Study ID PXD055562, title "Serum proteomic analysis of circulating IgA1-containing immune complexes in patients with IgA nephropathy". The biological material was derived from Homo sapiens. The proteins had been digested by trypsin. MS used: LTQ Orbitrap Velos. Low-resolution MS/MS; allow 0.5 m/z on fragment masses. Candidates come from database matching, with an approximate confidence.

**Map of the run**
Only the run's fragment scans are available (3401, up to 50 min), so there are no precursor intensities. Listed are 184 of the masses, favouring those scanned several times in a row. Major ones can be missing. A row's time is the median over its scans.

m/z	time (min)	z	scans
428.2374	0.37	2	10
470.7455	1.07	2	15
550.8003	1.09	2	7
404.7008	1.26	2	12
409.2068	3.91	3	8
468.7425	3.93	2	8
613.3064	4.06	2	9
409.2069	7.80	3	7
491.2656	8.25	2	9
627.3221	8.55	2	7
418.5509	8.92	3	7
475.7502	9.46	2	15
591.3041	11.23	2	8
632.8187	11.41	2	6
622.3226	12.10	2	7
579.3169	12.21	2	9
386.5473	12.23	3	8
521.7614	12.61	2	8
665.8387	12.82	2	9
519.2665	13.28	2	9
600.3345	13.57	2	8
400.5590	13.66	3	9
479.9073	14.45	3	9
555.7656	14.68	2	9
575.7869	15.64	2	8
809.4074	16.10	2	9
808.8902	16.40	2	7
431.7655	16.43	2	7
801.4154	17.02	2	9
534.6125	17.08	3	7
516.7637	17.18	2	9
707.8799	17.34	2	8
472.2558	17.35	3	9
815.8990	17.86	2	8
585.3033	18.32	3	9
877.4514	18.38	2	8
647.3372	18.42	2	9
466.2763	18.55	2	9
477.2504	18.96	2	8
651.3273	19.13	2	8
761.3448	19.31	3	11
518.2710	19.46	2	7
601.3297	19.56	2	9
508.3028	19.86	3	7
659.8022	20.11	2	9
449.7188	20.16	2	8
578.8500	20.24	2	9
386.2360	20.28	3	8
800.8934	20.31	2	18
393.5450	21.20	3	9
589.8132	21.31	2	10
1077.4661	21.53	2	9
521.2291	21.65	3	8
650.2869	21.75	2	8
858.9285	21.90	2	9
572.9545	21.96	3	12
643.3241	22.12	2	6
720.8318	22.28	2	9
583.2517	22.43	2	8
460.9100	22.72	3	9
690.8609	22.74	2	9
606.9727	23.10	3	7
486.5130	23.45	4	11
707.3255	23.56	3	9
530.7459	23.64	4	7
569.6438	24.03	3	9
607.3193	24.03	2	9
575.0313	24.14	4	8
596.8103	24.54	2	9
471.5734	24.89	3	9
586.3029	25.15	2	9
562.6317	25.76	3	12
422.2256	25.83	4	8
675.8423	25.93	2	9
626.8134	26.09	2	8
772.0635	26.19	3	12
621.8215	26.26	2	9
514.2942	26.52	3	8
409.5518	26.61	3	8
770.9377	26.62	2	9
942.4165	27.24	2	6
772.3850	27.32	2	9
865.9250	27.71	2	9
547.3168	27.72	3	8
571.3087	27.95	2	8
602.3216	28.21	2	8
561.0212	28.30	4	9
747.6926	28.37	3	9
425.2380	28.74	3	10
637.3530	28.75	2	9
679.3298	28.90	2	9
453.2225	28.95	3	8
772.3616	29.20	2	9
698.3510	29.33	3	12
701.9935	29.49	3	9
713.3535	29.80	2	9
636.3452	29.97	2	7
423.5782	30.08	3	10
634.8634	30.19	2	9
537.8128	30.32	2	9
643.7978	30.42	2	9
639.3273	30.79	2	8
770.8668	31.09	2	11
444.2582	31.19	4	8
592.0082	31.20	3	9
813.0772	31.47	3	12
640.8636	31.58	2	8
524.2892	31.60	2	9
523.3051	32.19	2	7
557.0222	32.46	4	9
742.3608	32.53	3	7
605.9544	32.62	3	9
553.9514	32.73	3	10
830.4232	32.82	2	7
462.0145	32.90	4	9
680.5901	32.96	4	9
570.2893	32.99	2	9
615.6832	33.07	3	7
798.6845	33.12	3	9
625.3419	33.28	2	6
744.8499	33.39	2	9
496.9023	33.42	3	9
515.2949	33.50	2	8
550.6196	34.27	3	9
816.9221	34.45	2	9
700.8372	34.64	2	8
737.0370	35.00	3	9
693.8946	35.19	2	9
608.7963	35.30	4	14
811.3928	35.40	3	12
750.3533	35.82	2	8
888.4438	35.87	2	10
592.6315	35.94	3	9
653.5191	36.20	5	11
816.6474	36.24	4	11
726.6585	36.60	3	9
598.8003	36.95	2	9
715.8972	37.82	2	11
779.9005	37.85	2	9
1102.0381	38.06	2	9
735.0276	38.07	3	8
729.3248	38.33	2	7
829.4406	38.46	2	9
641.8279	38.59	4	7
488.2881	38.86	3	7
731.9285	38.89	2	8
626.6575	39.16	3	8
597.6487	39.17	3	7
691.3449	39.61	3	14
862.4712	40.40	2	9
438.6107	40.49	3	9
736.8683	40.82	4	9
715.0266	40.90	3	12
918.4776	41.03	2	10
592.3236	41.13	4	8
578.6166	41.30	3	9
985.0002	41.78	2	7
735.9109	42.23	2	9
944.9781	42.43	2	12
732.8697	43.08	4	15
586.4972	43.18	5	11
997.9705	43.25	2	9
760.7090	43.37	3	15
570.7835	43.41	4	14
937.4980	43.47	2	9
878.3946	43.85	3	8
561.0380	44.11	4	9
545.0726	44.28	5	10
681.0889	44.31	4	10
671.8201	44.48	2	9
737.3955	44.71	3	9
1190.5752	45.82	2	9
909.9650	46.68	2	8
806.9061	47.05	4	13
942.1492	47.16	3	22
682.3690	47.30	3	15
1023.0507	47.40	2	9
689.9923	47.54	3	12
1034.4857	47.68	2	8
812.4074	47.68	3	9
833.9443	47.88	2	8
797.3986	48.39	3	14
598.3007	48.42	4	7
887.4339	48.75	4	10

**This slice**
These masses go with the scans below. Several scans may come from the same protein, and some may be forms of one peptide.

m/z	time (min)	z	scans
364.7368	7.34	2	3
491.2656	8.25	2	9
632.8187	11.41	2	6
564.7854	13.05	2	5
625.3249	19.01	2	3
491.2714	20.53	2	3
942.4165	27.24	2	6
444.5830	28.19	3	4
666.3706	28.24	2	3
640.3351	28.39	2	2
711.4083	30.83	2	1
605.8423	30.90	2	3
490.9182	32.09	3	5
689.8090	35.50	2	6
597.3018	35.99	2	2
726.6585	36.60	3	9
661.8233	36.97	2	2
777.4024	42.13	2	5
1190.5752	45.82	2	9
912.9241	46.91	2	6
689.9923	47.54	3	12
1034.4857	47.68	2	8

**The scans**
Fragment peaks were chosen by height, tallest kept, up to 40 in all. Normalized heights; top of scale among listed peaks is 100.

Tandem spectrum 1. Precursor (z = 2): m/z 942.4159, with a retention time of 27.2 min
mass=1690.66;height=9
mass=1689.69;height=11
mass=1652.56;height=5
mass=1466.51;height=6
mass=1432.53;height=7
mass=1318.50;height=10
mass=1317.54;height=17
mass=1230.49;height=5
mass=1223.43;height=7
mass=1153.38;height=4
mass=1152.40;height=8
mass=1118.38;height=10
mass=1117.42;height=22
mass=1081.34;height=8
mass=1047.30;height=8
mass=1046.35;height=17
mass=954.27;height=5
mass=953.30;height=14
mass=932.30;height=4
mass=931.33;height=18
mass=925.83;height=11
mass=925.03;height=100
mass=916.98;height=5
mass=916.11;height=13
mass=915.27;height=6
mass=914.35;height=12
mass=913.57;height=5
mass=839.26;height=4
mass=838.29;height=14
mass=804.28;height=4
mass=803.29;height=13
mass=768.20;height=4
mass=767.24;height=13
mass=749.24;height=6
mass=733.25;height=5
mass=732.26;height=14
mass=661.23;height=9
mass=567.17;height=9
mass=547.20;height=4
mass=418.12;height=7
Assignment: GHGAEDSLADQAANEWGR
Certainty: secure
Protein: Serum amyloid A-1 protein (SAA1, P0DJI8)
Explained peaks: y3 +WGR at 418.12 | y4 +E at 547.20 | y5 +N at 661.23 | y6 +A at 732.26 | y7 +A at 803.29 | y8 +Q at 931.33 | y9 +D at 1046.35 | y10 +A at 1117.42 | y11 +L at 1230.49 | y12 +S at 1317.54 | y13 +D at 1432.53 | y16 +GAE at 1689.69 | b6 at 567.17 | b8 +SL at 767.24 | b9 +A at 838.29 | b10 +D at 953.30 | b11 +Q at 1081.34 | b12 +A at 1152.40 | b13 +A at 1223.43 | b15 +NE at 1466.51 | b16 +W at 1652.56 | b8-H2O at 749.24 | y8-NH3 or y17++ at 914.35 | y6 iso1 at 733.25 | b8 iso1 at 768.20 | y7 iso1 at 804.28 | b9 iso1 at 839.26 | y8 iso1 at 932.30 | b10 iso1 at 954.27 | y9 iso1 at 1047.30 | y10 iso1 at 1118.38 | b12 iso1 at 1153.38 | y12 iso1 at 1318.50 | y16 iso1 at 1690.66

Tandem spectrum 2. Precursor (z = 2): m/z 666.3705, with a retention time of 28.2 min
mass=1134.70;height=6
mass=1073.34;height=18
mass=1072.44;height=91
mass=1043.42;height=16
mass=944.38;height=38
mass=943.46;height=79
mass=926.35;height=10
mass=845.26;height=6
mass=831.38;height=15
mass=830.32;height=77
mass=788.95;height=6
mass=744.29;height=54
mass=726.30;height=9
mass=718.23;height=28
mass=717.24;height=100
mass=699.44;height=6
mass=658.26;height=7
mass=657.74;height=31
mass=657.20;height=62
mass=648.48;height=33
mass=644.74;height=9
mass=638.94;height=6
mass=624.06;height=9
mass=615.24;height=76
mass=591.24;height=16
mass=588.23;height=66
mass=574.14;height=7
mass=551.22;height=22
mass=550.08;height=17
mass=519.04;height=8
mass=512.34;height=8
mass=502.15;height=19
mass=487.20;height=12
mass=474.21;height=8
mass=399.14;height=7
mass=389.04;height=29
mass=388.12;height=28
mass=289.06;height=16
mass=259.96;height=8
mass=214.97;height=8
Assignment: MKELLETVVNR
Certainty: secure
Protein: Apolipoprotein C-IV (APOC4, P55056)
Explained peaks: y2 +NR at 289.06 | y3 +V at 388.12 | y4 +V at 487.20 | y5 +T at 588.23 | y6 +E at 717.24 | y7 +L at 830.32 | y8 +L at 943.46 | y9 +E at 1072.44 | b2 +MK at 259.96 | b3 +E at 389.04 | b4 +L at 502.15 | b5 +L at 615.24 | b6 +E at 744.29 | b7 +T at 845.26 | b9 +VV at 1043.42 | y6-H2O at 699.44 | b6-H2O at 726.30 | b8-H2O at 926.35 | a4 at 474.21 | precursor-H2O++ at 657.20 | y6 iso1 at 718.23 | y7 iso1 at 831.38 | y9 iso1 at 1073.34

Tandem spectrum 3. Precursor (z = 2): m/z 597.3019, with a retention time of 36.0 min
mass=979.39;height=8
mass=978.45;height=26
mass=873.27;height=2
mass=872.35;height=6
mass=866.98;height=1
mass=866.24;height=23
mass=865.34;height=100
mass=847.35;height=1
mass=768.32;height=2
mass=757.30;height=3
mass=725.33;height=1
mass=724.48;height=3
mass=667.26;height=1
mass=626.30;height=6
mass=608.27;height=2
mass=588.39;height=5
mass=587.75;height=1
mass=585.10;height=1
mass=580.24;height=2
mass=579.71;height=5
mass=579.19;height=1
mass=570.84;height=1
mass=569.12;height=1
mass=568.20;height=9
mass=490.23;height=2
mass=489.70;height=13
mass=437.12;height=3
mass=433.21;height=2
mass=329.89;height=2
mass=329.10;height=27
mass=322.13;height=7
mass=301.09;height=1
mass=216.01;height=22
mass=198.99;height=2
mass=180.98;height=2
Assignment: SQLPTVMDFR
Certainty: secure
Protein: Apolipoprotein B-100 (APOB, P04114)
Explained peaks: y2 +FR at 322.13 | y3 +D at 437.12 | y4 +M at 568.20 | y7 +PTV at 865.34 | y7++ at 433.21 | y8 +L at 978.45 | y8++ at 489.70 | b2 +SQ at 216.01 | b3 +L at 329.10 | b6 +PTV at 626.30 | b7 +M at 757.30 | b8 +D at 872.35 | b2-NH3 at 198.99 | b6-H2O at 608.27 | a3 at 301.09 | precursor-H2O++ at 588.39 | y4 iso1 at 569.12 | y7 iso1 at 866.24 | b8 iso1 at 873.27 | y8 iso1 at 979.39

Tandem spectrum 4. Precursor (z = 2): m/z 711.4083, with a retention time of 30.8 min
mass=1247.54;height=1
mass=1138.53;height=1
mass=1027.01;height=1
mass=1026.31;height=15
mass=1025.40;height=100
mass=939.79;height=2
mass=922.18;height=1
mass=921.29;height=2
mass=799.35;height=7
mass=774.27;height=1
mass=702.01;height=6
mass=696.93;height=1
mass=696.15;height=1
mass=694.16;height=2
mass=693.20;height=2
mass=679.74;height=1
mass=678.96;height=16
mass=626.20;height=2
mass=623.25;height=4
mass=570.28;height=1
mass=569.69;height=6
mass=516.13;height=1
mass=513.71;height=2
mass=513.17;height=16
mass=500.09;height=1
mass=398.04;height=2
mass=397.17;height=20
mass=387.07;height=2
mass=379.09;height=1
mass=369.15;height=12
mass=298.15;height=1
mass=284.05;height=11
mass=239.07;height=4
Assignment: VALIPEPSAQQLR
Certainty: secure
Protein: Apolipoprotein B-100 (APOB, P04114)
Explained peaks: y7 at 799.35 | y9 +PE at 1025.40 | y9++ at 513.17 | y10++ +I at 569.69 | y11++ +L at 626.20 | b3 +VAL at 284.05 | b4 +I at 397.17 | b6 +PE at 623.25 | a4 at 369.15 | b4 iso1 at 398.04 | y9 iso1 at 1026.31

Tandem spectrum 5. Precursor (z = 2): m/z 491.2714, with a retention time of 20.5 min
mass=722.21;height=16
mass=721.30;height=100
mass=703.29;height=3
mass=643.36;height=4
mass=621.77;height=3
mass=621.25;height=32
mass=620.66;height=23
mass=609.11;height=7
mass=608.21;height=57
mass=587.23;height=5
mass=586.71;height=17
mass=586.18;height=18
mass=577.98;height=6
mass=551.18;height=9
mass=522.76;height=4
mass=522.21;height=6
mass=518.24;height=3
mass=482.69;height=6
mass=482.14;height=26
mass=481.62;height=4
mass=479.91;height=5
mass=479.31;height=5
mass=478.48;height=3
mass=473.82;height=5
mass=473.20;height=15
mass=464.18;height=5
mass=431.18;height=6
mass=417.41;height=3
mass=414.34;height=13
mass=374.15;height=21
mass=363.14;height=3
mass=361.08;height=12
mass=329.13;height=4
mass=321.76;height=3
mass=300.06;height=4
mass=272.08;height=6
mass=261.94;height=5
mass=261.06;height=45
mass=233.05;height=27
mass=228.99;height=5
Assignment: FLIGSTTSR
Certainty: secure
Protein: C4b-binding protein alpha chain (C4BPA, P04003)
Explained peaks: y3 +TSR at 363.14 | y4 +T at 464.18 | y5 +S at 551.18 | y6 +G at 608.21 | y7 +I at 721.30 | y7++ at 361.08 | b2 +FL at 261.06 | b3 +I at 374.15 | b4 +G at 431.18 | b5 +S at 518.24 | a2 at 233.05 | precursor-H2O++ at 482.14 | y6 iso1 at 609.11 | y7 iso1 at 722.21

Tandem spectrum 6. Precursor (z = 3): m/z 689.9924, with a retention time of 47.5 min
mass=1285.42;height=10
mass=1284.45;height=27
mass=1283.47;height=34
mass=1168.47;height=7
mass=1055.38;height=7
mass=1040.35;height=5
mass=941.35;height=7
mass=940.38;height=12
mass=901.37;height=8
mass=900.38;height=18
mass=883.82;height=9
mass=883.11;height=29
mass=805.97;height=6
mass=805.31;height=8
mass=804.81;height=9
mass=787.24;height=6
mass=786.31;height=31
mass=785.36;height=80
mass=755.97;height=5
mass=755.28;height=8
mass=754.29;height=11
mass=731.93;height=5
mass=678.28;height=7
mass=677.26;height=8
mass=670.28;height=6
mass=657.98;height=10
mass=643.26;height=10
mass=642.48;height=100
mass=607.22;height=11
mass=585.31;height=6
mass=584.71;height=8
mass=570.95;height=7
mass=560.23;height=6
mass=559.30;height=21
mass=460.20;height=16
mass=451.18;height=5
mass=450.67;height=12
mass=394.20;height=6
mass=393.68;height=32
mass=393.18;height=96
Assignment: DKFSEFWDLDPEVRPTS
Certainty: secure
Protein: Apolipoprotein C-III (APOC3, P02656)
Explained peaks: y4 at 460.20 | y5 +V at 559.30 | y7 +PE at 785.36 | y7++ at 393.18 | y8 +D at 900.38 | y8++ at 450.67 | y11++ +WDL at 657.98 | b5 at 607.22 | b6 +F at 754.29 | b7 +W at 940.38 | b8 +D at 1055.38 | b9 +L at 1168.47 | b9++ at 584.71 | b10 +D at 1283.47 | b10++ at 642.48 | b13++ +PEV at 804.81 | b14++ +R at 883.11 | y6-H2O at 670.28 | y5 iso1 at 560.23 | y7 iso1 at 786.31 | y8 iso1 at 901.37 | b7 iso1 at 941.35 | b10 iso1 at 1284.45

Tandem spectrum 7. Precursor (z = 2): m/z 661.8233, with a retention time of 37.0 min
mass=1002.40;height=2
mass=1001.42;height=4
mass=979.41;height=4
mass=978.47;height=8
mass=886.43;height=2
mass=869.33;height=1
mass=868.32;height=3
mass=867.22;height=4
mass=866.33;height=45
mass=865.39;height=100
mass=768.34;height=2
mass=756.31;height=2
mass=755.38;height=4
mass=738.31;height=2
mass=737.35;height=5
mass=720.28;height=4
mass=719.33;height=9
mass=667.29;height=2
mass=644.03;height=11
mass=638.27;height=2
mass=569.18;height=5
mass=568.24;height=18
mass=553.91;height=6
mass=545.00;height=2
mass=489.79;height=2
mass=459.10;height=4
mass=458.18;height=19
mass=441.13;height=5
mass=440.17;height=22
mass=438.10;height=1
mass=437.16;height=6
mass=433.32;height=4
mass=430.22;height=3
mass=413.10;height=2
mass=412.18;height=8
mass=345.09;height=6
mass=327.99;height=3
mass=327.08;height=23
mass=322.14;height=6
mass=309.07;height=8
Against scan 3, this peptide measures about 129.04 Da heavier. The peaks in common include scan 3's y2, y3, y4, y7, y7++, y8 and y8++. Shifted by that mass: that scan's b2 to 345.09 (b3 here), b3 to 458.18 (b4 here), b6 to 755.38 (b7 here), b7 to 886.43 (b8 here), b8 to 1001.42 (b9 here).
Assignment: ESQLPTVMDFR
Certainty: secure
Protein: Apolipoprotein B-100 (APOB, P04114)
Explained peaks: y2 +FR at 322.14 | y3 +D at 437.16 | y4 +M at 568.24 | y6 +TV at 768.34 | y7 +P at 865.39 | y7++ at 433.32 | y8 +L at 978.47 | y8++ at 489.79 | y9++ +Q at 553.91 | b3 +ESQ at 345.09 | b4 +L at 458.18 | b7 +PTV at 755.38 | b8 +M at 886.43 | b9 +D at 1001.42 | b3-H2O at 327.08 | b4-H2O at 440.17 | b6-H2O at 638.27 | b7-H2O at 737.35 | a4 at 430.22 | y3 iso1 at 438.10 | b4 iso1 at 459.10 | y4 iso1 at 569.18 | b7 iso1 at 756.31 | y7 iso1 at 866.33 | y8 iso1 at 979.41 | b9 iso1 at 1002.40

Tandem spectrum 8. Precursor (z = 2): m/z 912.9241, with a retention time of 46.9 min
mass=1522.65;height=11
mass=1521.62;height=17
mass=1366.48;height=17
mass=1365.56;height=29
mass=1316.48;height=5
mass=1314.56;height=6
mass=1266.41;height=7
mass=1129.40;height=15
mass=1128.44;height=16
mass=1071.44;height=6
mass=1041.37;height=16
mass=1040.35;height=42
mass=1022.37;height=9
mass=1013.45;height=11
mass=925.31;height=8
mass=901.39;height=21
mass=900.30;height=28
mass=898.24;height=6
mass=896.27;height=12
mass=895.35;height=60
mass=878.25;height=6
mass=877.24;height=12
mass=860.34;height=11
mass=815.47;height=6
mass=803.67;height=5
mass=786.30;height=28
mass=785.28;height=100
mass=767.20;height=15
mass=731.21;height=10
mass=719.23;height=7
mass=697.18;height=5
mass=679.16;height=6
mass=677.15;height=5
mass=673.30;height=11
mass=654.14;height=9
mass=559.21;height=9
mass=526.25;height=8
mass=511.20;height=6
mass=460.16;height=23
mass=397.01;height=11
Relative to scan 6, this peptide measures about 243.12 Da lighter. Shared peaks include that scan's y4, y5, y7 and y8. Moved by the same mass: scan 6's b6 to 511.20 (b4 here), b7 to 697.18 (b5 here), b9 to 925.31 (b7 here), b10 to 1040.35 (b8 here).
Assignment: FSEFWDLDPEVRPTS
Certainty: secure
Protein: Apolipoprotein C-III (APOC3, P02656)
Explained peaks: y4 at 460.16 | y5 +V at 559.21 | y7 +PE at 785.28 | y8 +D at 900.30 | y9 +L at 1013.45 | y10 +D at 1128.44 | y11 +W at 1314.56 | y12++ +F at 731.21 | b4 at 511.20 | b5 +W at 697.18 | b7 +DL at 925.31 | b8 +D at 1040.35 | b10 +PE at 1266.41 | b11 +V at 1365.56 | b12 +R at 1521.62 | b14++ +PT at 860.34 | b5-H2O at 679.16 | b8-H2O at 1022.37 | y7 iso1 at 786.30 | b8 iso1 at 1041.37 | b11 iso1 at 1366.48 | b12 iso1 at 1522.65

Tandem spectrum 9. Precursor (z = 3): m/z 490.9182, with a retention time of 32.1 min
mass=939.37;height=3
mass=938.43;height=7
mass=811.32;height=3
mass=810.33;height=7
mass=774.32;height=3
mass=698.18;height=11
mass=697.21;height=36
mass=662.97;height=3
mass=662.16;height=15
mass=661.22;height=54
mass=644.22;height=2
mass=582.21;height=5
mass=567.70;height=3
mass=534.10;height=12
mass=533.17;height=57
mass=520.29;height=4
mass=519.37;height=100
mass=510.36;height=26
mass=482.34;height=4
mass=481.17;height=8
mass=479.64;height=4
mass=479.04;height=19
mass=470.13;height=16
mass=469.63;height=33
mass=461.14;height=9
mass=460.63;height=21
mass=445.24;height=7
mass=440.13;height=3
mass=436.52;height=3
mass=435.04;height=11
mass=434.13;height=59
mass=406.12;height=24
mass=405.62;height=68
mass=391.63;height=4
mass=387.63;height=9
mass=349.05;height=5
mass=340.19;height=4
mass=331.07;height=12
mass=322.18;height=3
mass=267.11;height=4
Assignment: HVPFTDLQVPSCK
Certainty: secure
Protein: Apolipoprotein B-100 (APOB, P04114)
Explained peaks: y4 at 434.13 | y5 +V at 533.17 | y5++ at 267.11 | y6 +Q at 661.22 | y6++ at 331.07 | y7 +L at 774.32 | y7++ at 387.63 | y8++ +D at 445.24 | b4 at 481.17 | b5 +T at 582.21 | b6 +D at 697.21 | b6++ at 349.05 | b7 +L at 810.33 | b7++ at 405.62 | b8 +Q at 938.43 | b8++ at 469.63 | b9++ +V at 519.37 | b10++ +P at 567.70 | y6-NH3 at 644.22 | y6-H2O++ at 322.18 | b6-H2O++ at 340.19 | b8-H2O++ at 460.63 | b9-H2O++ at 510.36 | y4 iso1 at 435.04 | y5 iso1 at 534.10 | y6 iso1 at 662.16 | b6 iso1 at 698.18 | b7 iso1 at 811.32 | b8 iso1 at 939.37

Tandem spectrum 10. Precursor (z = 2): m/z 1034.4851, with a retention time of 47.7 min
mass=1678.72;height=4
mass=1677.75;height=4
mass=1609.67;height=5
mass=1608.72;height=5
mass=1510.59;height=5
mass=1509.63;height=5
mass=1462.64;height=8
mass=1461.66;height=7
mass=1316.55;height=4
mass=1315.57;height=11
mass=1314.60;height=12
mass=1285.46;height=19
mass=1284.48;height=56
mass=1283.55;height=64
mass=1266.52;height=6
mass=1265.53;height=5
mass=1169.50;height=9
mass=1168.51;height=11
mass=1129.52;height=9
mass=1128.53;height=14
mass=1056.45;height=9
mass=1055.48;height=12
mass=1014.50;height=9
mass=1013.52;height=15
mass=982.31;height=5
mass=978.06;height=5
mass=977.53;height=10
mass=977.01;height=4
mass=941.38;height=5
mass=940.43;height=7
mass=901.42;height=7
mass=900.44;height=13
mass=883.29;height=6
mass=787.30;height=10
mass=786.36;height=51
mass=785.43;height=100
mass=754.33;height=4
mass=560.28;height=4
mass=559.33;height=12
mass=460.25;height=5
Same neutral mass as scan 6, at another charge and at about the same time. Shared peaks include scan 6's b6, b7, b8, b9, b10, y5, y7 and y8.
Assignment: DKFSEFWDLDPEVRPTS
Certainty: secure
Protein: Apolipoprotein C-III (APOC3, P02656)
Explained peaks: y5 at 559.33 | y7 +PE at 785.43 | y8 +D at 900.44 | y9 +L at 1013.52 | y10 +D at 1128.53 | y11 +W at 1314.60 | y12 +F at 1461.66 | y14 +SE at 1677.75 | y16++ +KF at 977.01 | b6 at 754.33 | b7 +W at 940.43 | b8 +D at 1055.48 | b9 +L at 1168.51 | b10 +D at 1283.55 | b12 +PE at 1509.63 | b13 +V at 1608.72 | b10-H2O at 1265.53 | b10-NH3 at 1266.52 | y5 iso1 at 560.28 | y7 iso1 at 786.36 | y8 iso1 at 901.42 | b7 iso1 at 941.38 | y9 iso1 at 1014.50 | b8 iso1 at 1056.45 | y10 iso1 at 1129.52 | b9 iso1 at 1169.50 | b10 iso1 at 1284.48 | y11 iso1 at 1315.57 | y12 iso1 at 1462.64 | b12 iso1 at 1510.59 | b13 iso1 at 1609.67 | y14 iso1 at 1678.72

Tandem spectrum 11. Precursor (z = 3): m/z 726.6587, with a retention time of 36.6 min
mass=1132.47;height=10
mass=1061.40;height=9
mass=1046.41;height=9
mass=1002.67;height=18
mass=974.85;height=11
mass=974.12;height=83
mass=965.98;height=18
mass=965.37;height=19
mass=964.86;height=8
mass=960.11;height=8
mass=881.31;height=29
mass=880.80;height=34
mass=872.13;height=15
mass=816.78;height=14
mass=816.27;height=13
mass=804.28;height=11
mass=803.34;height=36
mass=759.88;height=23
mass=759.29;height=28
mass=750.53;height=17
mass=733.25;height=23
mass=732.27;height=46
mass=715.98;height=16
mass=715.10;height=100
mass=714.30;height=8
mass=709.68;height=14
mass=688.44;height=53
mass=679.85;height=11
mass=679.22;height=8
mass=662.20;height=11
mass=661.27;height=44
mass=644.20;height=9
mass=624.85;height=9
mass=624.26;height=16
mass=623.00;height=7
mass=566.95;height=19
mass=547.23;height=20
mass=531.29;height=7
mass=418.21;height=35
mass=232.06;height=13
Relative to scan 1, the neutral mass is about 294.14 Da heavier. The peaks in common include that scan's y3, y4, y5, y6, y7 and y9. Moved by the same mass: scan 1's b8 to 1061.40 (b10 here), b9 to 1132.47 (b11 here).
Assignment: FFGHGAEDSLADQAANEWGR
Certainty: secure
Protein: Serum amyloid A-1 protein (SAA1, P0DJI8)
Explained peaks: y2 +GR at 232.06 | y3 +W at 418.21 | y4 +E at 547.23 | y5 +N at 661.27 | y6 +A at 732.27 | y7 +A at 803.34 | y9 +DQ at 1046.41 | b10 at 1061.40 | b10++ at 531.29 | b11 +A at 1132.47 | b11++ at 566.95 | b12++ +D at 624.26 | b13++ +Q at 688.44 | b15++ +AA at 759.29 | b16++ +N at 816.27 | b17++ +E at 880.80 | b18++ +W at 974.12 | b19++ +G at 1002.67 | y5-NH3 at 644.20 | y6-H2O at 714.30 | b13-H2O++ at 679.22 | b15-H2O++ at 750.53 | b18-H2O++ at 964.86 | y5 iso1 at 662.20 | y6 iso1 at 733.25 | y7 iso1 at 804.28

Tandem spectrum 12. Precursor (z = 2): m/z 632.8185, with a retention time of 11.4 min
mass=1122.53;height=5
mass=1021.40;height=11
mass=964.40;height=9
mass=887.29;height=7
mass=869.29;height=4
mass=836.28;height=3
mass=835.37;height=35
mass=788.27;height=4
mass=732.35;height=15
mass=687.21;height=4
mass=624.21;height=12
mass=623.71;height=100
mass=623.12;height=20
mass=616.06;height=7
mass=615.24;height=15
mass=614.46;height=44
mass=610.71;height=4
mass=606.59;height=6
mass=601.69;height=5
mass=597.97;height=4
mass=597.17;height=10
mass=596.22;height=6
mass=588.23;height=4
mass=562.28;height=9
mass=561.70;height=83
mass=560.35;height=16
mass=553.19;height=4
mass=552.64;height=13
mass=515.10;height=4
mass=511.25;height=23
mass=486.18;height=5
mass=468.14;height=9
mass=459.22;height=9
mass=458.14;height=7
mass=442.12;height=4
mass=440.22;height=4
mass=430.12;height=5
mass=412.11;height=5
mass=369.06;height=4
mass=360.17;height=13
Assignment: AATGECTATVGKR
Certainty: secure
Protein: Kininogen-1 (KNG1, P01042)
Explained peaks: y3 +GKR at 360.17 | y4 +V at 459.22 | y5 +T at 560.35 | y7 +TA at 732.35 | y8 +C at 835.37 | y9 +E at 964.40 | y10 +G at 1021.40 | y10++ at 511.25 | y11 +T at 1122.53 | y11++ at 561.70 | y12++ +A at 597.17 | b5 at 430.12 | y4-NH3 at 442.12 | y12-H2O++ at 588.23 | b5-H2O at 412.11 | b6-H2O at 515.10 | b8-H2O at 687.21 | b9-H2O at 788.27 | b10-H2O at 887.29 | precursor-H2O++ at 623.71 | y8 iso1 at 836.28

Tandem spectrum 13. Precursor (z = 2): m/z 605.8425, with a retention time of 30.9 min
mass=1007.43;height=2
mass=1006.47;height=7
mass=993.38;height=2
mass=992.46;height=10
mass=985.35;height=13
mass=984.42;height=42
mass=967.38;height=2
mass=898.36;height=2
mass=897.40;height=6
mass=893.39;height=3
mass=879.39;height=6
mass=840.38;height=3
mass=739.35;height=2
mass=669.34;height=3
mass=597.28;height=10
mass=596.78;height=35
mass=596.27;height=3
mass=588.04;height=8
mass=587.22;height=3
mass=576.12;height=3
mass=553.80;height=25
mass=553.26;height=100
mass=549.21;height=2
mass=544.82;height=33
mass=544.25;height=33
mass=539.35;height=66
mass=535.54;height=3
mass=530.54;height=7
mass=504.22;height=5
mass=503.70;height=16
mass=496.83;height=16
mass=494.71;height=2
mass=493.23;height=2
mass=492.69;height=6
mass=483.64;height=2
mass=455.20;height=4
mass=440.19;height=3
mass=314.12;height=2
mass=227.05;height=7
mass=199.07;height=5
Assignment: LLSGGNTLHLVS
Certainty: secure
Protein: Apolipoprotein B-100 (APOB, P04114)
Explained peaks: y4 at 455.20 | y6 +TL at 669.34 | y8 +GN at 840.38 | y9 +G at 897.40 | y10 +S at 984.42 | y10++ at 492.69 | y11++ +L at 549.21 | b2 +LL at 227.05 | b3 +S at 314.12 | b9 at 893.39 | b10 +L at 1006.47 | b10++ at 503.70 | b11++ +V at 553.26 | y9-H2O at 879.39 | y10-NH3 at 967.38 | b8-NH3 at 739.35 | a2 at 199.07 | precursor-H2O++ at 596.78 | y9 iso1 at 898.36 | y10 iso1 at 985.35 | b10 iso1 at 1007.43

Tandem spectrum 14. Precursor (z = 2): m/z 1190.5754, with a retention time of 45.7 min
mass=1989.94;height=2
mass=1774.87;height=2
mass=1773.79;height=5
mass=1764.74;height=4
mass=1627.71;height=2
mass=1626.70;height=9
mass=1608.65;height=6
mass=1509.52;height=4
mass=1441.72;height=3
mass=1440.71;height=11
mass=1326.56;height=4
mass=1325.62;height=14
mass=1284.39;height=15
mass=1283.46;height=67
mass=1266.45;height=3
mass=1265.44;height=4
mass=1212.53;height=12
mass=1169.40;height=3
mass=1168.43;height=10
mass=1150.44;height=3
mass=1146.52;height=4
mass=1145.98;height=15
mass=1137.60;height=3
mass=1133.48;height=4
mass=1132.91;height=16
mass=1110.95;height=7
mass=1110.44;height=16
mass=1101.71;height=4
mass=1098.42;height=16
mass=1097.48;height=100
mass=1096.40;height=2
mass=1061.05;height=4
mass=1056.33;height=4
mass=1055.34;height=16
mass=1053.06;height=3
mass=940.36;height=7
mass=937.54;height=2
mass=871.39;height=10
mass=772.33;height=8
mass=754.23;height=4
Against scan 10, this peptide measures about 312.18 Da heavier. Recurring here: that scan's b6, b7, b8, b9, b10, b12 and b13. Moved by the same mass: scan 10's y5 to 871.39 (y9 here), y7 to 1097.48 (y11 here), y8 to 1212.53 (y12 here), y9 to 1325.62 (y13 here), y10 to 1440.71 (y14 here).
Assignment: DKFSEFWDLDPEVRPTSAVAA
Certainty: secure
Protein: Apolipoprotein C-III (APOC3, P02656)
Explained peaks: y8 at 772.33 | y9 +V at 871.39 | y11 +PE at 1097.48 | y12 +D at 1212.53 | y13 +L at 1325.62 | y14 +D at 1440.71 | y15 +W at 1626.70 | y16 +F at 1773.79 | y18 +SE at 1989.94 | y20++ +KF at 1132.91 | b6 at 754.23 | b7 +W at 940.36 | b8 +D at 1055.34 | b9 +L at 1168.43 | b10 +D at 1283.46 | b12 +PE at 1509.52 | b13 +V at 1608.65 | b14 +R at 1764.74 | b19++ at 1110.44 | b20++ +A at 1145.98 | b9-H2O at 1150.44 | b10-H2O at 1265.44 | b8 iso1 at 1056.33 | y11 iso1 at 1098.42 | b9 iso1 at 1169.40 | b10 iso1 at 1284.39 | y13 iso1 at 1326.56 | y14 iso1 at 1441.72 | y15 iso1 at 1627.71 | y16 iso1 at 1774.87

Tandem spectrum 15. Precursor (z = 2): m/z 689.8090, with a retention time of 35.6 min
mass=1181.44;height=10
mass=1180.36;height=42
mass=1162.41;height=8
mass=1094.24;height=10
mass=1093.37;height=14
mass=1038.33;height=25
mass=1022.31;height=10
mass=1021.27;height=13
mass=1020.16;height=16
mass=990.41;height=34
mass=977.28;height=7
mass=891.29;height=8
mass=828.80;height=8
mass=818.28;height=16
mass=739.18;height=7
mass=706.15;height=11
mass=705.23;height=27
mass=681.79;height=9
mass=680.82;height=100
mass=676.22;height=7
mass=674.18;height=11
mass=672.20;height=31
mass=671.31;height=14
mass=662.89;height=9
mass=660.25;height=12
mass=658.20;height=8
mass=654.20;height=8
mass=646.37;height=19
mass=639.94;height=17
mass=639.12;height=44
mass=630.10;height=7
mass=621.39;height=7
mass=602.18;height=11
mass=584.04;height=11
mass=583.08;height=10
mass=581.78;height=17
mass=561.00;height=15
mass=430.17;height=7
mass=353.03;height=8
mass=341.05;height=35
Assignment: TPSCGDICNFPPK
Certainty: secure
Protein: C4b-binding protein alpha chain (C4BPA, P04003)
Explained peaks: y3 +PPK at 341.05 | y5 +NF at 602.18 | y6 +C at 705.23 | y6++ at 353.03 | y7 +I at 818.28 | y9 +GD at 990.41 | y10 +C at 1093.37 | y11 +S at 1180.36 | y12++ +P at 639.12 | b6 at 561.00 | b7 +I at 674.18 | b9 +CN at 891.29 | b10 +F at 1038.33 | y11-H2O at 1162.41 | y11-H2O++ at 581.78 | y12-H2O++ at 630.10 | precursor-H2O++ at 680.82 | y6 iso1 at 706.15 | y10 iso1 at 1094.24 | y11 iso1 at 1181.44

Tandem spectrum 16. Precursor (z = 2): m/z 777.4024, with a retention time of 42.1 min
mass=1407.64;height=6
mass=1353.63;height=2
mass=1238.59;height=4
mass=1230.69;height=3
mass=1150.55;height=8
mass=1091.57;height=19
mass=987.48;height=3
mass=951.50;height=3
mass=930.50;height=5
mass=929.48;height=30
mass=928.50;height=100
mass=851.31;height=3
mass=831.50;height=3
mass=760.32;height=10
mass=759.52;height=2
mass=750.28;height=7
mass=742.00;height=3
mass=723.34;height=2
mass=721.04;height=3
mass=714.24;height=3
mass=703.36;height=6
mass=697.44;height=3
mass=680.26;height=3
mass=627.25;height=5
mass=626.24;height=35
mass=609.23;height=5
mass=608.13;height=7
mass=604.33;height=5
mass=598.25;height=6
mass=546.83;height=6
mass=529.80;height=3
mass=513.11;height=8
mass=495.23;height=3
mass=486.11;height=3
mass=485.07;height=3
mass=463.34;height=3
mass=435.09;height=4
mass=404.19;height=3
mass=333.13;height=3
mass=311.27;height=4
Assignment: MIPGNPSPGADLAVSK
Certainty: probable
Protein: Putative gastric cancer-related gene 224 protein (GCRG224, Q8WZA8)
Explained peaks: y3 +VSK at 333.13 | y4 +A at 404.19 | y7 +ADL at 703.36 | y8 +G at 760.32 | b5 at 513.11 | b7 +PS at 697.44 | b9 +PG at 851.31 | b12 +ADL at 1150.55 | b15 +AVS at 1407.64 | b5-H2O at 495.23 | b7-NH3 at 680.26

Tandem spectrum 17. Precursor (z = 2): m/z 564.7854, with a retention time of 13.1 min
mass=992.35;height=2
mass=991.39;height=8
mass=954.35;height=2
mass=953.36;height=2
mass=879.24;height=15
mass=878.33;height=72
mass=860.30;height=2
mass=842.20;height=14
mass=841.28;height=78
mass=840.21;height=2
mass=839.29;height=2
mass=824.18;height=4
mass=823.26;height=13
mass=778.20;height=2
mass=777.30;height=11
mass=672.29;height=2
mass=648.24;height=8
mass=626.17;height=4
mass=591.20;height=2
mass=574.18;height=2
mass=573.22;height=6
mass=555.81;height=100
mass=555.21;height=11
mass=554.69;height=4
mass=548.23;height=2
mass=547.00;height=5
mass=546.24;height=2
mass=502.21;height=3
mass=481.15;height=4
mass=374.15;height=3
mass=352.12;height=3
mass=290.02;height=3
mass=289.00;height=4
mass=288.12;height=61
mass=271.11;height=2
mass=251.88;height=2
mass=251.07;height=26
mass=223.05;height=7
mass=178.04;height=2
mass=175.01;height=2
Assignment: HLTEGSTDLR
Certainty: secure
Protein: Apolipoprotein M (APOM, O95445)
Explained peaks: y1 +R at 175.01 | y2 +L at 288.12 | y5 +STD at 591.20 | y6 +G at 648.24 | y7 +E at 777.30 | y8 +T at 878.33 | y9 +L at 991.39 | b2 +HL at 251.07 | b3 +T at 352.12 | b4 +E at 481.15 | b8 at 841.28 | b9 +L at 954.35 | y2-NH3 at 271.11 | y5-H2O at 573.22 | y8-H2O at 860.30 | b8-H2O at 823.26 | a2 at 223.05 | precursor-H2O++ at 555.81 | y7 iso1 at 778.20 | b8-H2O iso1 at 824.18 | b8 iso1 at 842.20 | y8 iso1 at 879.24 | y9 iso1 at 992.35

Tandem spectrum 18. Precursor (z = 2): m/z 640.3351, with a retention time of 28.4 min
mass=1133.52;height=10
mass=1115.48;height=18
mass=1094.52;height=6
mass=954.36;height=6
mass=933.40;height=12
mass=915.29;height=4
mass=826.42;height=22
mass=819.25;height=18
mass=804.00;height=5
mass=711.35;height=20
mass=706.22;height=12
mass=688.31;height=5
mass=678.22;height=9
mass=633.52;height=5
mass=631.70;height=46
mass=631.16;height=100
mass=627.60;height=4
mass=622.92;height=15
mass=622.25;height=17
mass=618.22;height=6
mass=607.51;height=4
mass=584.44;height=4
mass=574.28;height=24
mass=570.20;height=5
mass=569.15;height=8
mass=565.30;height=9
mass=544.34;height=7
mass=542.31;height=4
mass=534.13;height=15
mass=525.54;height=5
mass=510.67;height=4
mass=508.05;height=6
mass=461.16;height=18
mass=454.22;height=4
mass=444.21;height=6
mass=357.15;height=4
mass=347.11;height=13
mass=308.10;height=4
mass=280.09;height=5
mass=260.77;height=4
Assignment: EGRYTVLAENK
Certainty: secure
Protein: Splicing factor, suppressor of white-apricot homolog (SFSWAP, Q12872)
Explained peaks: y4 at 461.16 | y5 +L at 574.28 | b6 at 706.22 | b7 +L at 819.25 | b10 +AEN at 1133.52 | y4-NH3 at 444.21 | b6-H2O at 688.31 | b10-H2O at 1115.48 | a6 at 678.22 | precursor-H2O++ at 631.16

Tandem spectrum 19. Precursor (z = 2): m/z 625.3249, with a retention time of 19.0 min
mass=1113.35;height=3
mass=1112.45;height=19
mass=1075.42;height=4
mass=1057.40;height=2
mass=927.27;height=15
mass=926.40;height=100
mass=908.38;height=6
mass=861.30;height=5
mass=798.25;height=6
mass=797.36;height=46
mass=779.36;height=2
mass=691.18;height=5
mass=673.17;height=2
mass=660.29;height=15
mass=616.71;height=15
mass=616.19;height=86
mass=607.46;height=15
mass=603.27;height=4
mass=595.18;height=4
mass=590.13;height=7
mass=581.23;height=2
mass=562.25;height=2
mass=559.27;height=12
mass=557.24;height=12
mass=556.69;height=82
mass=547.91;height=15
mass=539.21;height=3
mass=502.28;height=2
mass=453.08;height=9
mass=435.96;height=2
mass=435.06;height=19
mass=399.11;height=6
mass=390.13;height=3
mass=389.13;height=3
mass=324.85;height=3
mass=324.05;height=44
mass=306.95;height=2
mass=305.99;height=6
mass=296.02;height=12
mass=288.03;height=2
Assignment: HWEHTGLTLR
Certainty: secure
Protein: Apolipoprotein B-100 (APOB, P04114)
Explained peaks: y2 +LR at 288.03 | y3 +T at 389.13 | y4 +L at 502.28 | y5 +G at 559.27 | y6 +T at 660.29 | y7 +H at 797.36 | y7++ at 399.11 | y8 +E at 926.40 | y9 +W at 1112.45 | y9++ at 556.69 | b2 +HW at 324.05 | b3 +E at 453.08 | b4 +H at 590.13 | b5 +T at 691.18 | b7 +GL at 861.30 | b9 +TL at 1075.42 | y7-H2O at 779.36 | y8-H2O at 908.38 | y9-H2O++ at 547.91 | b2-H2O at 305.99 | b3-H2O at 435.06 | b5-H2O at 673.17 | b9-H2O at 1057.40 | a2 at 296.02 | a4 at 562.25 | precursor-H2O++ at 616.19 | b3-H2O iso1 at 435.96 | y7 iso1 at 798.25 | y8 iso1 at 927.27 | y9 iso1 at 1113.35

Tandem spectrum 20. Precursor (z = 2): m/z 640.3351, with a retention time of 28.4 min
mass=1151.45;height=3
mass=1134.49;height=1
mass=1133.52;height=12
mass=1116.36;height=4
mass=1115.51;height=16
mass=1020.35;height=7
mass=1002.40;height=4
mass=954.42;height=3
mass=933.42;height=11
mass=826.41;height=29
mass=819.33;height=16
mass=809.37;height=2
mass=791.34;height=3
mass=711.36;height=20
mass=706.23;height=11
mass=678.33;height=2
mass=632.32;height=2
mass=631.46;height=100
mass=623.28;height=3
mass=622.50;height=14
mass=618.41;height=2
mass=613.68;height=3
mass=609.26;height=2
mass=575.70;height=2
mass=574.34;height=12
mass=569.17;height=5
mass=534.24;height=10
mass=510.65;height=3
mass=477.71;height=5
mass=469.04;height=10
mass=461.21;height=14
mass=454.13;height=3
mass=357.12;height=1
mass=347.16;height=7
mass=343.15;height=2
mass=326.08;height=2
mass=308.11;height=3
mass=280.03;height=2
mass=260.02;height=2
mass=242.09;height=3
Same precursor as scan 18 and at about the same time. Shared peaks include that scan's b6, b7, b10, y4 and y5.
Assignment: EGRYTVLAENK
Certainty: secure
Protein: Splicing factor, suppressor of white-apricot homolog (SFSWAP, Q12872)
Explained peaks: y4 at 461.21 | y5 +L at 574.34 | y8++ +YTV at 469.04 | y10++ +GR at 575.70 | b3 +EGR at 343.15 | b6 +YTV at 706.23 | b7 +L at 819.33 | b10 +AEN at 1133.52 | b3-NH3 at 326.08 | b9-NH3 at 1002.40 | b10-H2O at 1115.51 | a6 at 678.33 | a7 at 791.34 | precursor-H2O++ at 631.46 | b10-H2O iso1 at 1116.36 | b10 iso1 at 1134.49

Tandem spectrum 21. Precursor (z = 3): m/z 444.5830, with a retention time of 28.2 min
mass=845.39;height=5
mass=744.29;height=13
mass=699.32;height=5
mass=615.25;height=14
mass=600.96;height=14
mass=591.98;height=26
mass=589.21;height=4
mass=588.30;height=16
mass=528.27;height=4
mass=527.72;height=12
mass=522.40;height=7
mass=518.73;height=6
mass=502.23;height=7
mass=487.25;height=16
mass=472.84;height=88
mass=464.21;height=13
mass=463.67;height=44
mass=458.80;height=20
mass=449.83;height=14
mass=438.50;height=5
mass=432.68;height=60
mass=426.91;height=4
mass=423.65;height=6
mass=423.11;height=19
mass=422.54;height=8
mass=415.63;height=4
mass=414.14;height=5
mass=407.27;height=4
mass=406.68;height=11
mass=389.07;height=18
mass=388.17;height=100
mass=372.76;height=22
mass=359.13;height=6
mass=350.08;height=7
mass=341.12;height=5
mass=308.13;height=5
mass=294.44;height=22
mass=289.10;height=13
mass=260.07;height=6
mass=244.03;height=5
Same neutral mass as scan 2, in a different charge state and at about the same time. Recurring here: that scan's b4, b5, b6, b7, y2, y3, y4 and y5.
Assignment: MKELLETVVNR
Certainty: secure
Protein: Apolipoprotein C-IV (APOC4, P55056)
Explained peaks: y2 +NR at 289.10 | y3 +V at 388.17 | y4 +V at 487.25 | y5 +T at 588.30 | y5++ at 294.44 | y6++ +E at 359.13 | y7++ +L at 415.63 | y10++ +KEL at 600.96 | b2 +MK at 260.07 | b4 +EL at 502.23 | b5 +L at 615.25 | b5++ at 308.13 | b6 +E at 744.29 | b6++ at 372.76 | b7 +T at 845.39 | b7++ at 423.11 | b8++ +V at 472.84 | b9++ +V at 522.40 | y6-H2O at 699.32 | y7-H2O++ at 406.68 | y9-H2O++ at 527.72 | y10-H2O++ at 591.98 | b7-H2O++ at 414.14 | y5 iso1 at 589.21

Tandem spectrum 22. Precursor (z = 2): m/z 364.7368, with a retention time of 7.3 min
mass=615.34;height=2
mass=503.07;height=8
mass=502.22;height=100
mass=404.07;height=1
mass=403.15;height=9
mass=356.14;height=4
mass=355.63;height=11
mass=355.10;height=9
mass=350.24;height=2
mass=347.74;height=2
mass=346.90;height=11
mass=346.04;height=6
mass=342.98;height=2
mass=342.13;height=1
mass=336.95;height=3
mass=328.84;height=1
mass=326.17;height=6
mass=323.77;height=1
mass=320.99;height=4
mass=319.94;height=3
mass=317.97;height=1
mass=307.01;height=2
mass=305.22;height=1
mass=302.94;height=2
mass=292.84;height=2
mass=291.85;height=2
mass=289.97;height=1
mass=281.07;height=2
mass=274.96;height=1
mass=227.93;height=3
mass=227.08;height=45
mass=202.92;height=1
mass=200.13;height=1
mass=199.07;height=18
Assignment: ILVGQAK
Certainty: probable
Protein: C4b-binding protein alpha chain (C4BPA, P04003)
Explained peaks: y3 +QAK at 346.04 | y4 +G at 403.15 | y5 +V at 502.22 | y6 +L at 615.34 | b2 +IL at 227.08 | b3 +V at 326.17 | a2 at 199.07 | precursor-H2O++ at 355.63 | y4 iso1 at 404.07 | y5 iso1 at 503.07

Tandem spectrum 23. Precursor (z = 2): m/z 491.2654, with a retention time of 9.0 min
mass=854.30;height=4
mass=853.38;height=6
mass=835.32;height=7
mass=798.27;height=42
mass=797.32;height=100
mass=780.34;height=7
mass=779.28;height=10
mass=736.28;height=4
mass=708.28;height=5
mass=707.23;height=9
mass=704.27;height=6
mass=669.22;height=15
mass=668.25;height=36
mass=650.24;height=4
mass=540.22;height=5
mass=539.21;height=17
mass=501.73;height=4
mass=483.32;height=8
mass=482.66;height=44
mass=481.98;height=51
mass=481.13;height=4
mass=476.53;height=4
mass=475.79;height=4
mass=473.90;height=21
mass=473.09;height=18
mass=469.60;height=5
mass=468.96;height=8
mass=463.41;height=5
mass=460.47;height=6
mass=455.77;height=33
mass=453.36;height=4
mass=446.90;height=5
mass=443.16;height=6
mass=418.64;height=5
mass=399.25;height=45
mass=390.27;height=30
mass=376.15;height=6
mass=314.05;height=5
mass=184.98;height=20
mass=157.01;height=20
Assignment: ALEEYTKK
Certainty: secure
Protein: Apolipoprotein A-I (APOA1, P02647)
Explained peaks: y3 +TKK at 376.15 | y4 +Y at 539.21 | y5 +E at 668.25 | y6 +E at 797.32 | y6++ at 399.25 | y7++ +L at 455.77 | b2 +AL at 184.98 | b3 +E at 314.05 | b4 +E at 443.16 | b6 +YT at 707.23 | b7 +K at 835.32 | y5-H2O at 650.24 | y6-H2O at 779.28 | y6-H2O++ at 390.27 | a2 at 157.01 | precursor-H2O++ at 481.98 | y4 iso1 at 540.22 | y5 iso1 at 669.22 | b6 iso1 at 708.28 | y6 iso1 at 798.27

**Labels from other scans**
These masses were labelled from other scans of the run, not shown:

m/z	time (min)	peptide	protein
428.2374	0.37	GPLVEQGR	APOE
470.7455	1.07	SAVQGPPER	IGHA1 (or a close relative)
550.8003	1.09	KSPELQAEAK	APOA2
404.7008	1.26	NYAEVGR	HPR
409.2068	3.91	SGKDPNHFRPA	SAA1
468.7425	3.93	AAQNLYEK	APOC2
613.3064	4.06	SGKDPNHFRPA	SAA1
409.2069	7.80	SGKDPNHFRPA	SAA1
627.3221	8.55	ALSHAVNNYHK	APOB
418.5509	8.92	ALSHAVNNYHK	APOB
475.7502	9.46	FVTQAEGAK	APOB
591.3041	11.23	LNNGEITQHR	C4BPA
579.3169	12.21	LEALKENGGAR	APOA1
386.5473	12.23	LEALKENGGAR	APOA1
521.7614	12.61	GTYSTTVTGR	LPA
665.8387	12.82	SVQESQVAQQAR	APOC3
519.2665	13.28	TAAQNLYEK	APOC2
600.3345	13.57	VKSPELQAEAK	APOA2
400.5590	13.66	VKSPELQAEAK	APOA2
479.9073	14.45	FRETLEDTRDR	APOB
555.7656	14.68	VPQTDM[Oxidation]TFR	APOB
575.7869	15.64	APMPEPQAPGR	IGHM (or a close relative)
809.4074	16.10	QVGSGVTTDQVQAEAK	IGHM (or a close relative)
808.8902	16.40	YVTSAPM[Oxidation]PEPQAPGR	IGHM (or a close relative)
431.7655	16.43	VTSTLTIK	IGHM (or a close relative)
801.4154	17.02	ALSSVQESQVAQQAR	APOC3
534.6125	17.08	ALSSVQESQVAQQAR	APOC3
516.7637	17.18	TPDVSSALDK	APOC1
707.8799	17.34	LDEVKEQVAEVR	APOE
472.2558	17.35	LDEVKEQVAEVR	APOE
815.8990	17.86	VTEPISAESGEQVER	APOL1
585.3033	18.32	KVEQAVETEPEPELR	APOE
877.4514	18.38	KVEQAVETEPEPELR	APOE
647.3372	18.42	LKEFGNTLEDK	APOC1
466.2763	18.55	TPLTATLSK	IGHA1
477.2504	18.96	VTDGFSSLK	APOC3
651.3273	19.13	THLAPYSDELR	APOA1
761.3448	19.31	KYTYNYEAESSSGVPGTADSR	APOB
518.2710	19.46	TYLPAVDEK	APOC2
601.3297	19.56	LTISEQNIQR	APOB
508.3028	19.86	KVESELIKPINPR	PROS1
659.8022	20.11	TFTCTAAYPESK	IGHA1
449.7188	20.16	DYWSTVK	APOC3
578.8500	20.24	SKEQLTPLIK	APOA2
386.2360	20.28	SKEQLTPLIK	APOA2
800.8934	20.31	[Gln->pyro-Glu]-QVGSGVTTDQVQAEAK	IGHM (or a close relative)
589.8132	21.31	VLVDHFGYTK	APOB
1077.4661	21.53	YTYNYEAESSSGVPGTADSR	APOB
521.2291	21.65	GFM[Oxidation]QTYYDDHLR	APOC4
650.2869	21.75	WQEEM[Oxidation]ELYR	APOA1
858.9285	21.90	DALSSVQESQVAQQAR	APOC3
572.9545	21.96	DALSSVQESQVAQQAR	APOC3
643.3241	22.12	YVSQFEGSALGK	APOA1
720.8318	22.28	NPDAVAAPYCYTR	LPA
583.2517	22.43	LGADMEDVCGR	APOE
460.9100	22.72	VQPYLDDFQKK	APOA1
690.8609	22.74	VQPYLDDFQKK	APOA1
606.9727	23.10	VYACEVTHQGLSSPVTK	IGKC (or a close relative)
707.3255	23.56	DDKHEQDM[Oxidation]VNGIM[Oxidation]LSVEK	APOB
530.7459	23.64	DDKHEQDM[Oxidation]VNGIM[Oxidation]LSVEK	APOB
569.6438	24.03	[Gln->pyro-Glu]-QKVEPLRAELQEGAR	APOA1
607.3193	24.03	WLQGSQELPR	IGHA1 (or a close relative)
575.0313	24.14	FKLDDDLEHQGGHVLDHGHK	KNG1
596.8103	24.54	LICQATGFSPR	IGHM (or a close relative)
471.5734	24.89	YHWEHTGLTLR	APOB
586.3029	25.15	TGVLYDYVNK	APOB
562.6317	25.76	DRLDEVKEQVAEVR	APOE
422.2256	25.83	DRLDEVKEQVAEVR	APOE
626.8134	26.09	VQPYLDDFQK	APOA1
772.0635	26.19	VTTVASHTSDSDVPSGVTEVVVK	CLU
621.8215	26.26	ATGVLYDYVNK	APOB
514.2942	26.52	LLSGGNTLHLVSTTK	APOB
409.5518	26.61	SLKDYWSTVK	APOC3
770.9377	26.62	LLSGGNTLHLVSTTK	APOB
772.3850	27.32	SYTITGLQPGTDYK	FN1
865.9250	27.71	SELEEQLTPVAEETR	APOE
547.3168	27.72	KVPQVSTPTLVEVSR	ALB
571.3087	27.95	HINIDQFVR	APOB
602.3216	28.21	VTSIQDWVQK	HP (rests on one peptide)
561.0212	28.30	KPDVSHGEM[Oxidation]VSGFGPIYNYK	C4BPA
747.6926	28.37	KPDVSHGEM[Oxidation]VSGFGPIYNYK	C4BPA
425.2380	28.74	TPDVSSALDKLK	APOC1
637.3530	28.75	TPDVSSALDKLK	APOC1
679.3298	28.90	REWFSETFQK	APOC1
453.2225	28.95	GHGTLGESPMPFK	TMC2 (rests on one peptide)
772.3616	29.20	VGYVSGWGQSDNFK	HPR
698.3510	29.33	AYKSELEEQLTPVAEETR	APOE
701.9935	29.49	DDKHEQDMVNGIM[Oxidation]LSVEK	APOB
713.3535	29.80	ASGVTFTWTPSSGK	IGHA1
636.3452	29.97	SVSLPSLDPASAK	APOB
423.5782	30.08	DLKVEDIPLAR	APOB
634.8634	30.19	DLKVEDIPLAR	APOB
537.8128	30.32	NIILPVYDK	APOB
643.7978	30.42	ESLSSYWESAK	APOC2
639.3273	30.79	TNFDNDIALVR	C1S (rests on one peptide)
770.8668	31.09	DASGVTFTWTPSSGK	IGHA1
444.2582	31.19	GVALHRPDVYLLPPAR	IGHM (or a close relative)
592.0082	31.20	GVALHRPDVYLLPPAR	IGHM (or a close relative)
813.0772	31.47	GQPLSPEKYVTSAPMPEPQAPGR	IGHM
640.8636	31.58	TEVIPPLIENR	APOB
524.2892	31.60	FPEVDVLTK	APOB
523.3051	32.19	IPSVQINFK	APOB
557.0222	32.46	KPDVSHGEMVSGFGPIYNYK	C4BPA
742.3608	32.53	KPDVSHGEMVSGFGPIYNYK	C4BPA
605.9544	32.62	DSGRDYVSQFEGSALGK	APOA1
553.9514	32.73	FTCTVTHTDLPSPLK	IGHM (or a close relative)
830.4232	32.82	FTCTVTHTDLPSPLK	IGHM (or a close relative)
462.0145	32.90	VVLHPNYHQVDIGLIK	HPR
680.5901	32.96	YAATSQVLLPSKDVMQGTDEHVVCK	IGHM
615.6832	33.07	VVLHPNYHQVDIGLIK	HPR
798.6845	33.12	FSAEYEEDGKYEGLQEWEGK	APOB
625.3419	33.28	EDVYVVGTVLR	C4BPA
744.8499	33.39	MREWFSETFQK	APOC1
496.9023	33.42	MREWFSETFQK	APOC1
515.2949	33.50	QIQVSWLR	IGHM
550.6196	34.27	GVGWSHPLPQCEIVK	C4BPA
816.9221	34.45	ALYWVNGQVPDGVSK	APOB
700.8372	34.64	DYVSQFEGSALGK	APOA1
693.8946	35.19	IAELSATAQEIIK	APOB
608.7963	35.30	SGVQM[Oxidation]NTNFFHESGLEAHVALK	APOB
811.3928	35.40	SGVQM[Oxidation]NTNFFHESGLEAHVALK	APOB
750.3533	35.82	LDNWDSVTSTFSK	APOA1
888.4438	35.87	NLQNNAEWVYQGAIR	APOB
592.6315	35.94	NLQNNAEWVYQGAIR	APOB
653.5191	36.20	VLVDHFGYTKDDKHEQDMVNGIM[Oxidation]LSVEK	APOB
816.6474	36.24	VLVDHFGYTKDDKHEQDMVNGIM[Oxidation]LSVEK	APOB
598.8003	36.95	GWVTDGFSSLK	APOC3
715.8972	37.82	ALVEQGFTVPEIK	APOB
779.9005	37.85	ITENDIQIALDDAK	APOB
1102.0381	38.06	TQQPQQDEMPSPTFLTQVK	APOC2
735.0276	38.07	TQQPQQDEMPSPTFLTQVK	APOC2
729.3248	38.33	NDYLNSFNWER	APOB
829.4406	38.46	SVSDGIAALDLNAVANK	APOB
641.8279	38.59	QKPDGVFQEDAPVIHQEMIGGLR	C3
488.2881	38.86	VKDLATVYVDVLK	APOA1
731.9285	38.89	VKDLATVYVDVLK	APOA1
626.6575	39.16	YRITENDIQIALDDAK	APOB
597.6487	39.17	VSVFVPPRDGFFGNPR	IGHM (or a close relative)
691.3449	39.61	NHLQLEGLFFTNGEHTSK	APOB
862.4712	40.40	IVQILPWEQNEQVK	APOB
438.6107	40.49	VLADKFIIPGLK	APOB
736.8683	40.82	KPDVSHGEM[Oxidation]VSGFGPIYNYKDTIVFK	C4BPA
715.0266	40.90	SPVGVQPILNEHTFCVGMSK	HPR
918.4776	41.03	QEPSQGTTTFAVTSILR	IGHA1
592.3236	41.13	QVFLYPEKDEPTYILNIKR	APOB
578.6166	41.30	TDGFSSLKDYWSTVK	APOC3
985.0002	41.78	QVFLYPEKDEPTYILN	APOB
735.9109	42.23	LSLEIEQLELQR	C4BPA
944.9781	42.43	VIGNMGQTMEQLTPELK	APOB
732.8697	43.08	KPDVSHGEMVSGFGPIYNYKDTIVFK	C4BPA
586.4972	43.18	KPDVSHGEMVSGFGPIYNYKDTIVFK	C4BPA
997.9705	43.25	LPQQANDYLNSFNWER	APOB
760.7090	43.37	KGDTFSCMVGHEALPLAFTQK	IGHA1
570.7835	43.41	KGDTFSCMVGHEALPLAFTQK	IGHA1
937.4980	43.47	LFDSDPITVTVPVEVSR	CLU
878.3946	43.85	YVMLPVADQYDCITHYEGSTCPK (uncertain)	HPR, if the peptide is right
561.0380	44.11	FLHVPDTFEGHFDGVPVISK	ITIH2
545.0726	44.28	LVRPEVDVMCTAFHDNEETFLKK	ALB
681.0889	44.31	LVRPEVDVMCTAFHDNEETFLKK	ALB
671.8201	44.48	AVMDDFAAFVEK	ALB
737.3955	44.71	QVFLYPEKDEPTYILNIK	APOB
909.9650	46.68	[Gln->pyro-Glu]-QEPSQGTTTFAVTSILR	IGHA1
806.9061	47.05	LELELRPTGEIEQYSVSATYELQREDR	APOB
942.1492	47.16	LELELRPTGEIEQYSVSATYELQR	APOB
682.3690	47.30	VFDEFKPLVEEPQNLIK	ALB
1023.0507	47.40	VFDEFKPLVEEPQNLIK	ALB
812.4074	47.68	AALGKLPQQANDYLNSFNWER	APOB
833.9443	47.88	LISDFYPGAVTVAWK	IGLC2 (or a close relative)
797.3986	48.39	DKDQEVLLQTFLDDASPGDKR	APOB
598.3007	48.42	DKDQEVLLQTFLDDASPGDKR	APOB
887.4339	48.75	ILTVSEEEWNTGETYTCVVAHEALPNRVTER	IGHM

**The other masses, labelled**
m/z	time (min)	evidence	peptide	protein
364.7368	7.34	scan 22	ILVGQAK	C4BPA
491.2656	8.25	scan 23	ALEEYTKK	APOA1
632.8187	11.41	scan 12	AATGECTATVGKR	KNG1
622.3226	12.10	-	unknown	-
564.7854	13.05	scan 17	HLTEGSTDLR	APOM
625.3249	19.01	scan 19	HWEHTGLTLR	APOB
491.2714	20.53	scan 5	FLIGSTTSR	C4BPA
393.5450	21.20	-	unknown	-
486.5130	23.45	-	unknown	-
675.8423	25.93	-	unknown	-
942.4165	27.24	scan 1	GHGAEDSLADQAANEWGR	SAA1
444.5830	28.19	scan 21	MKELLETVVNR	APOC4
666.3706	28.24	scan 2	MKELLETVVNR	APOC4
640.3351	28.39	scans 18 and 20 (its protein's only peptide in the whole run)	EGRYTVLAENK	SFSWAP (rests on one peptide)
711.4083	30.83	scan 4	VALIPEPSAQQLR	APOB
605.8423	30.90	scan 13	LLSGGNTLHLVS	APOB
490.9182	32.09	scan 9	HVPFTDLQVPSCK	APOB
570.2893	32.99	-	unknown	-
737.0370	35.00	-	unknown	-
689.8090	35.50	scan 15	TPSCGDICNFPPK	C4BPA
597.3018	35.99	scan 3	SQLPTVMDFR	APOB
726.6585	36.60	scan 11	FFGHGAEDSLADQAANEWGR	SAA1
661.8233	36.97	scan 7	ESQLPTVMDFR	APOB
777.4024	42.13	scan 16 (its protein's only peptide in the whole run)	MIPGNPSPGADLAVSK	GCRG224 (rests on one peptide)
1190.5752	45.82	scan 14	DKFSEFWDLDPEVRPTSAVAA	APOC3
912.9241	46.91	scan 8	FSEFWDLDPEVRPTS	APOC3
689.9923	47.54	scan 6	DKFSEFWDLDPEVRPTS	APOC3
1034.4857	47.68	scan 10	DKFSEFWDLDPEVRPTS	APOC3

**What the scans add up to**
- Scans 1 and 11: 2 peptides of Serum amyloid A-1 protein (SAA1, P0DJI8). These scans cover residues 86-105 of its 122 residues.
- Scans 3, 4, 7, 9, 13 and 19: 6 peptides of Apolipoprotein B-100 (APOB, P04114). These scans cover residues 415-427, 621-631, 935-946, 3750-3762 and 4089-4098 of its 4563 residues.
- Scans 5, 15 and 22: 3 peptides of C4b-binding protein alpha chain (C4BPA, P04003). These scans cover residues 145-153, 419-431 and 459-465 of its 597 residues.
- Scans 6, 8, 10 and 14: 3 peptides of Apolipoprotein C-III (APOC3, P02656). These scans cover residues 79-99 of its 99 residues.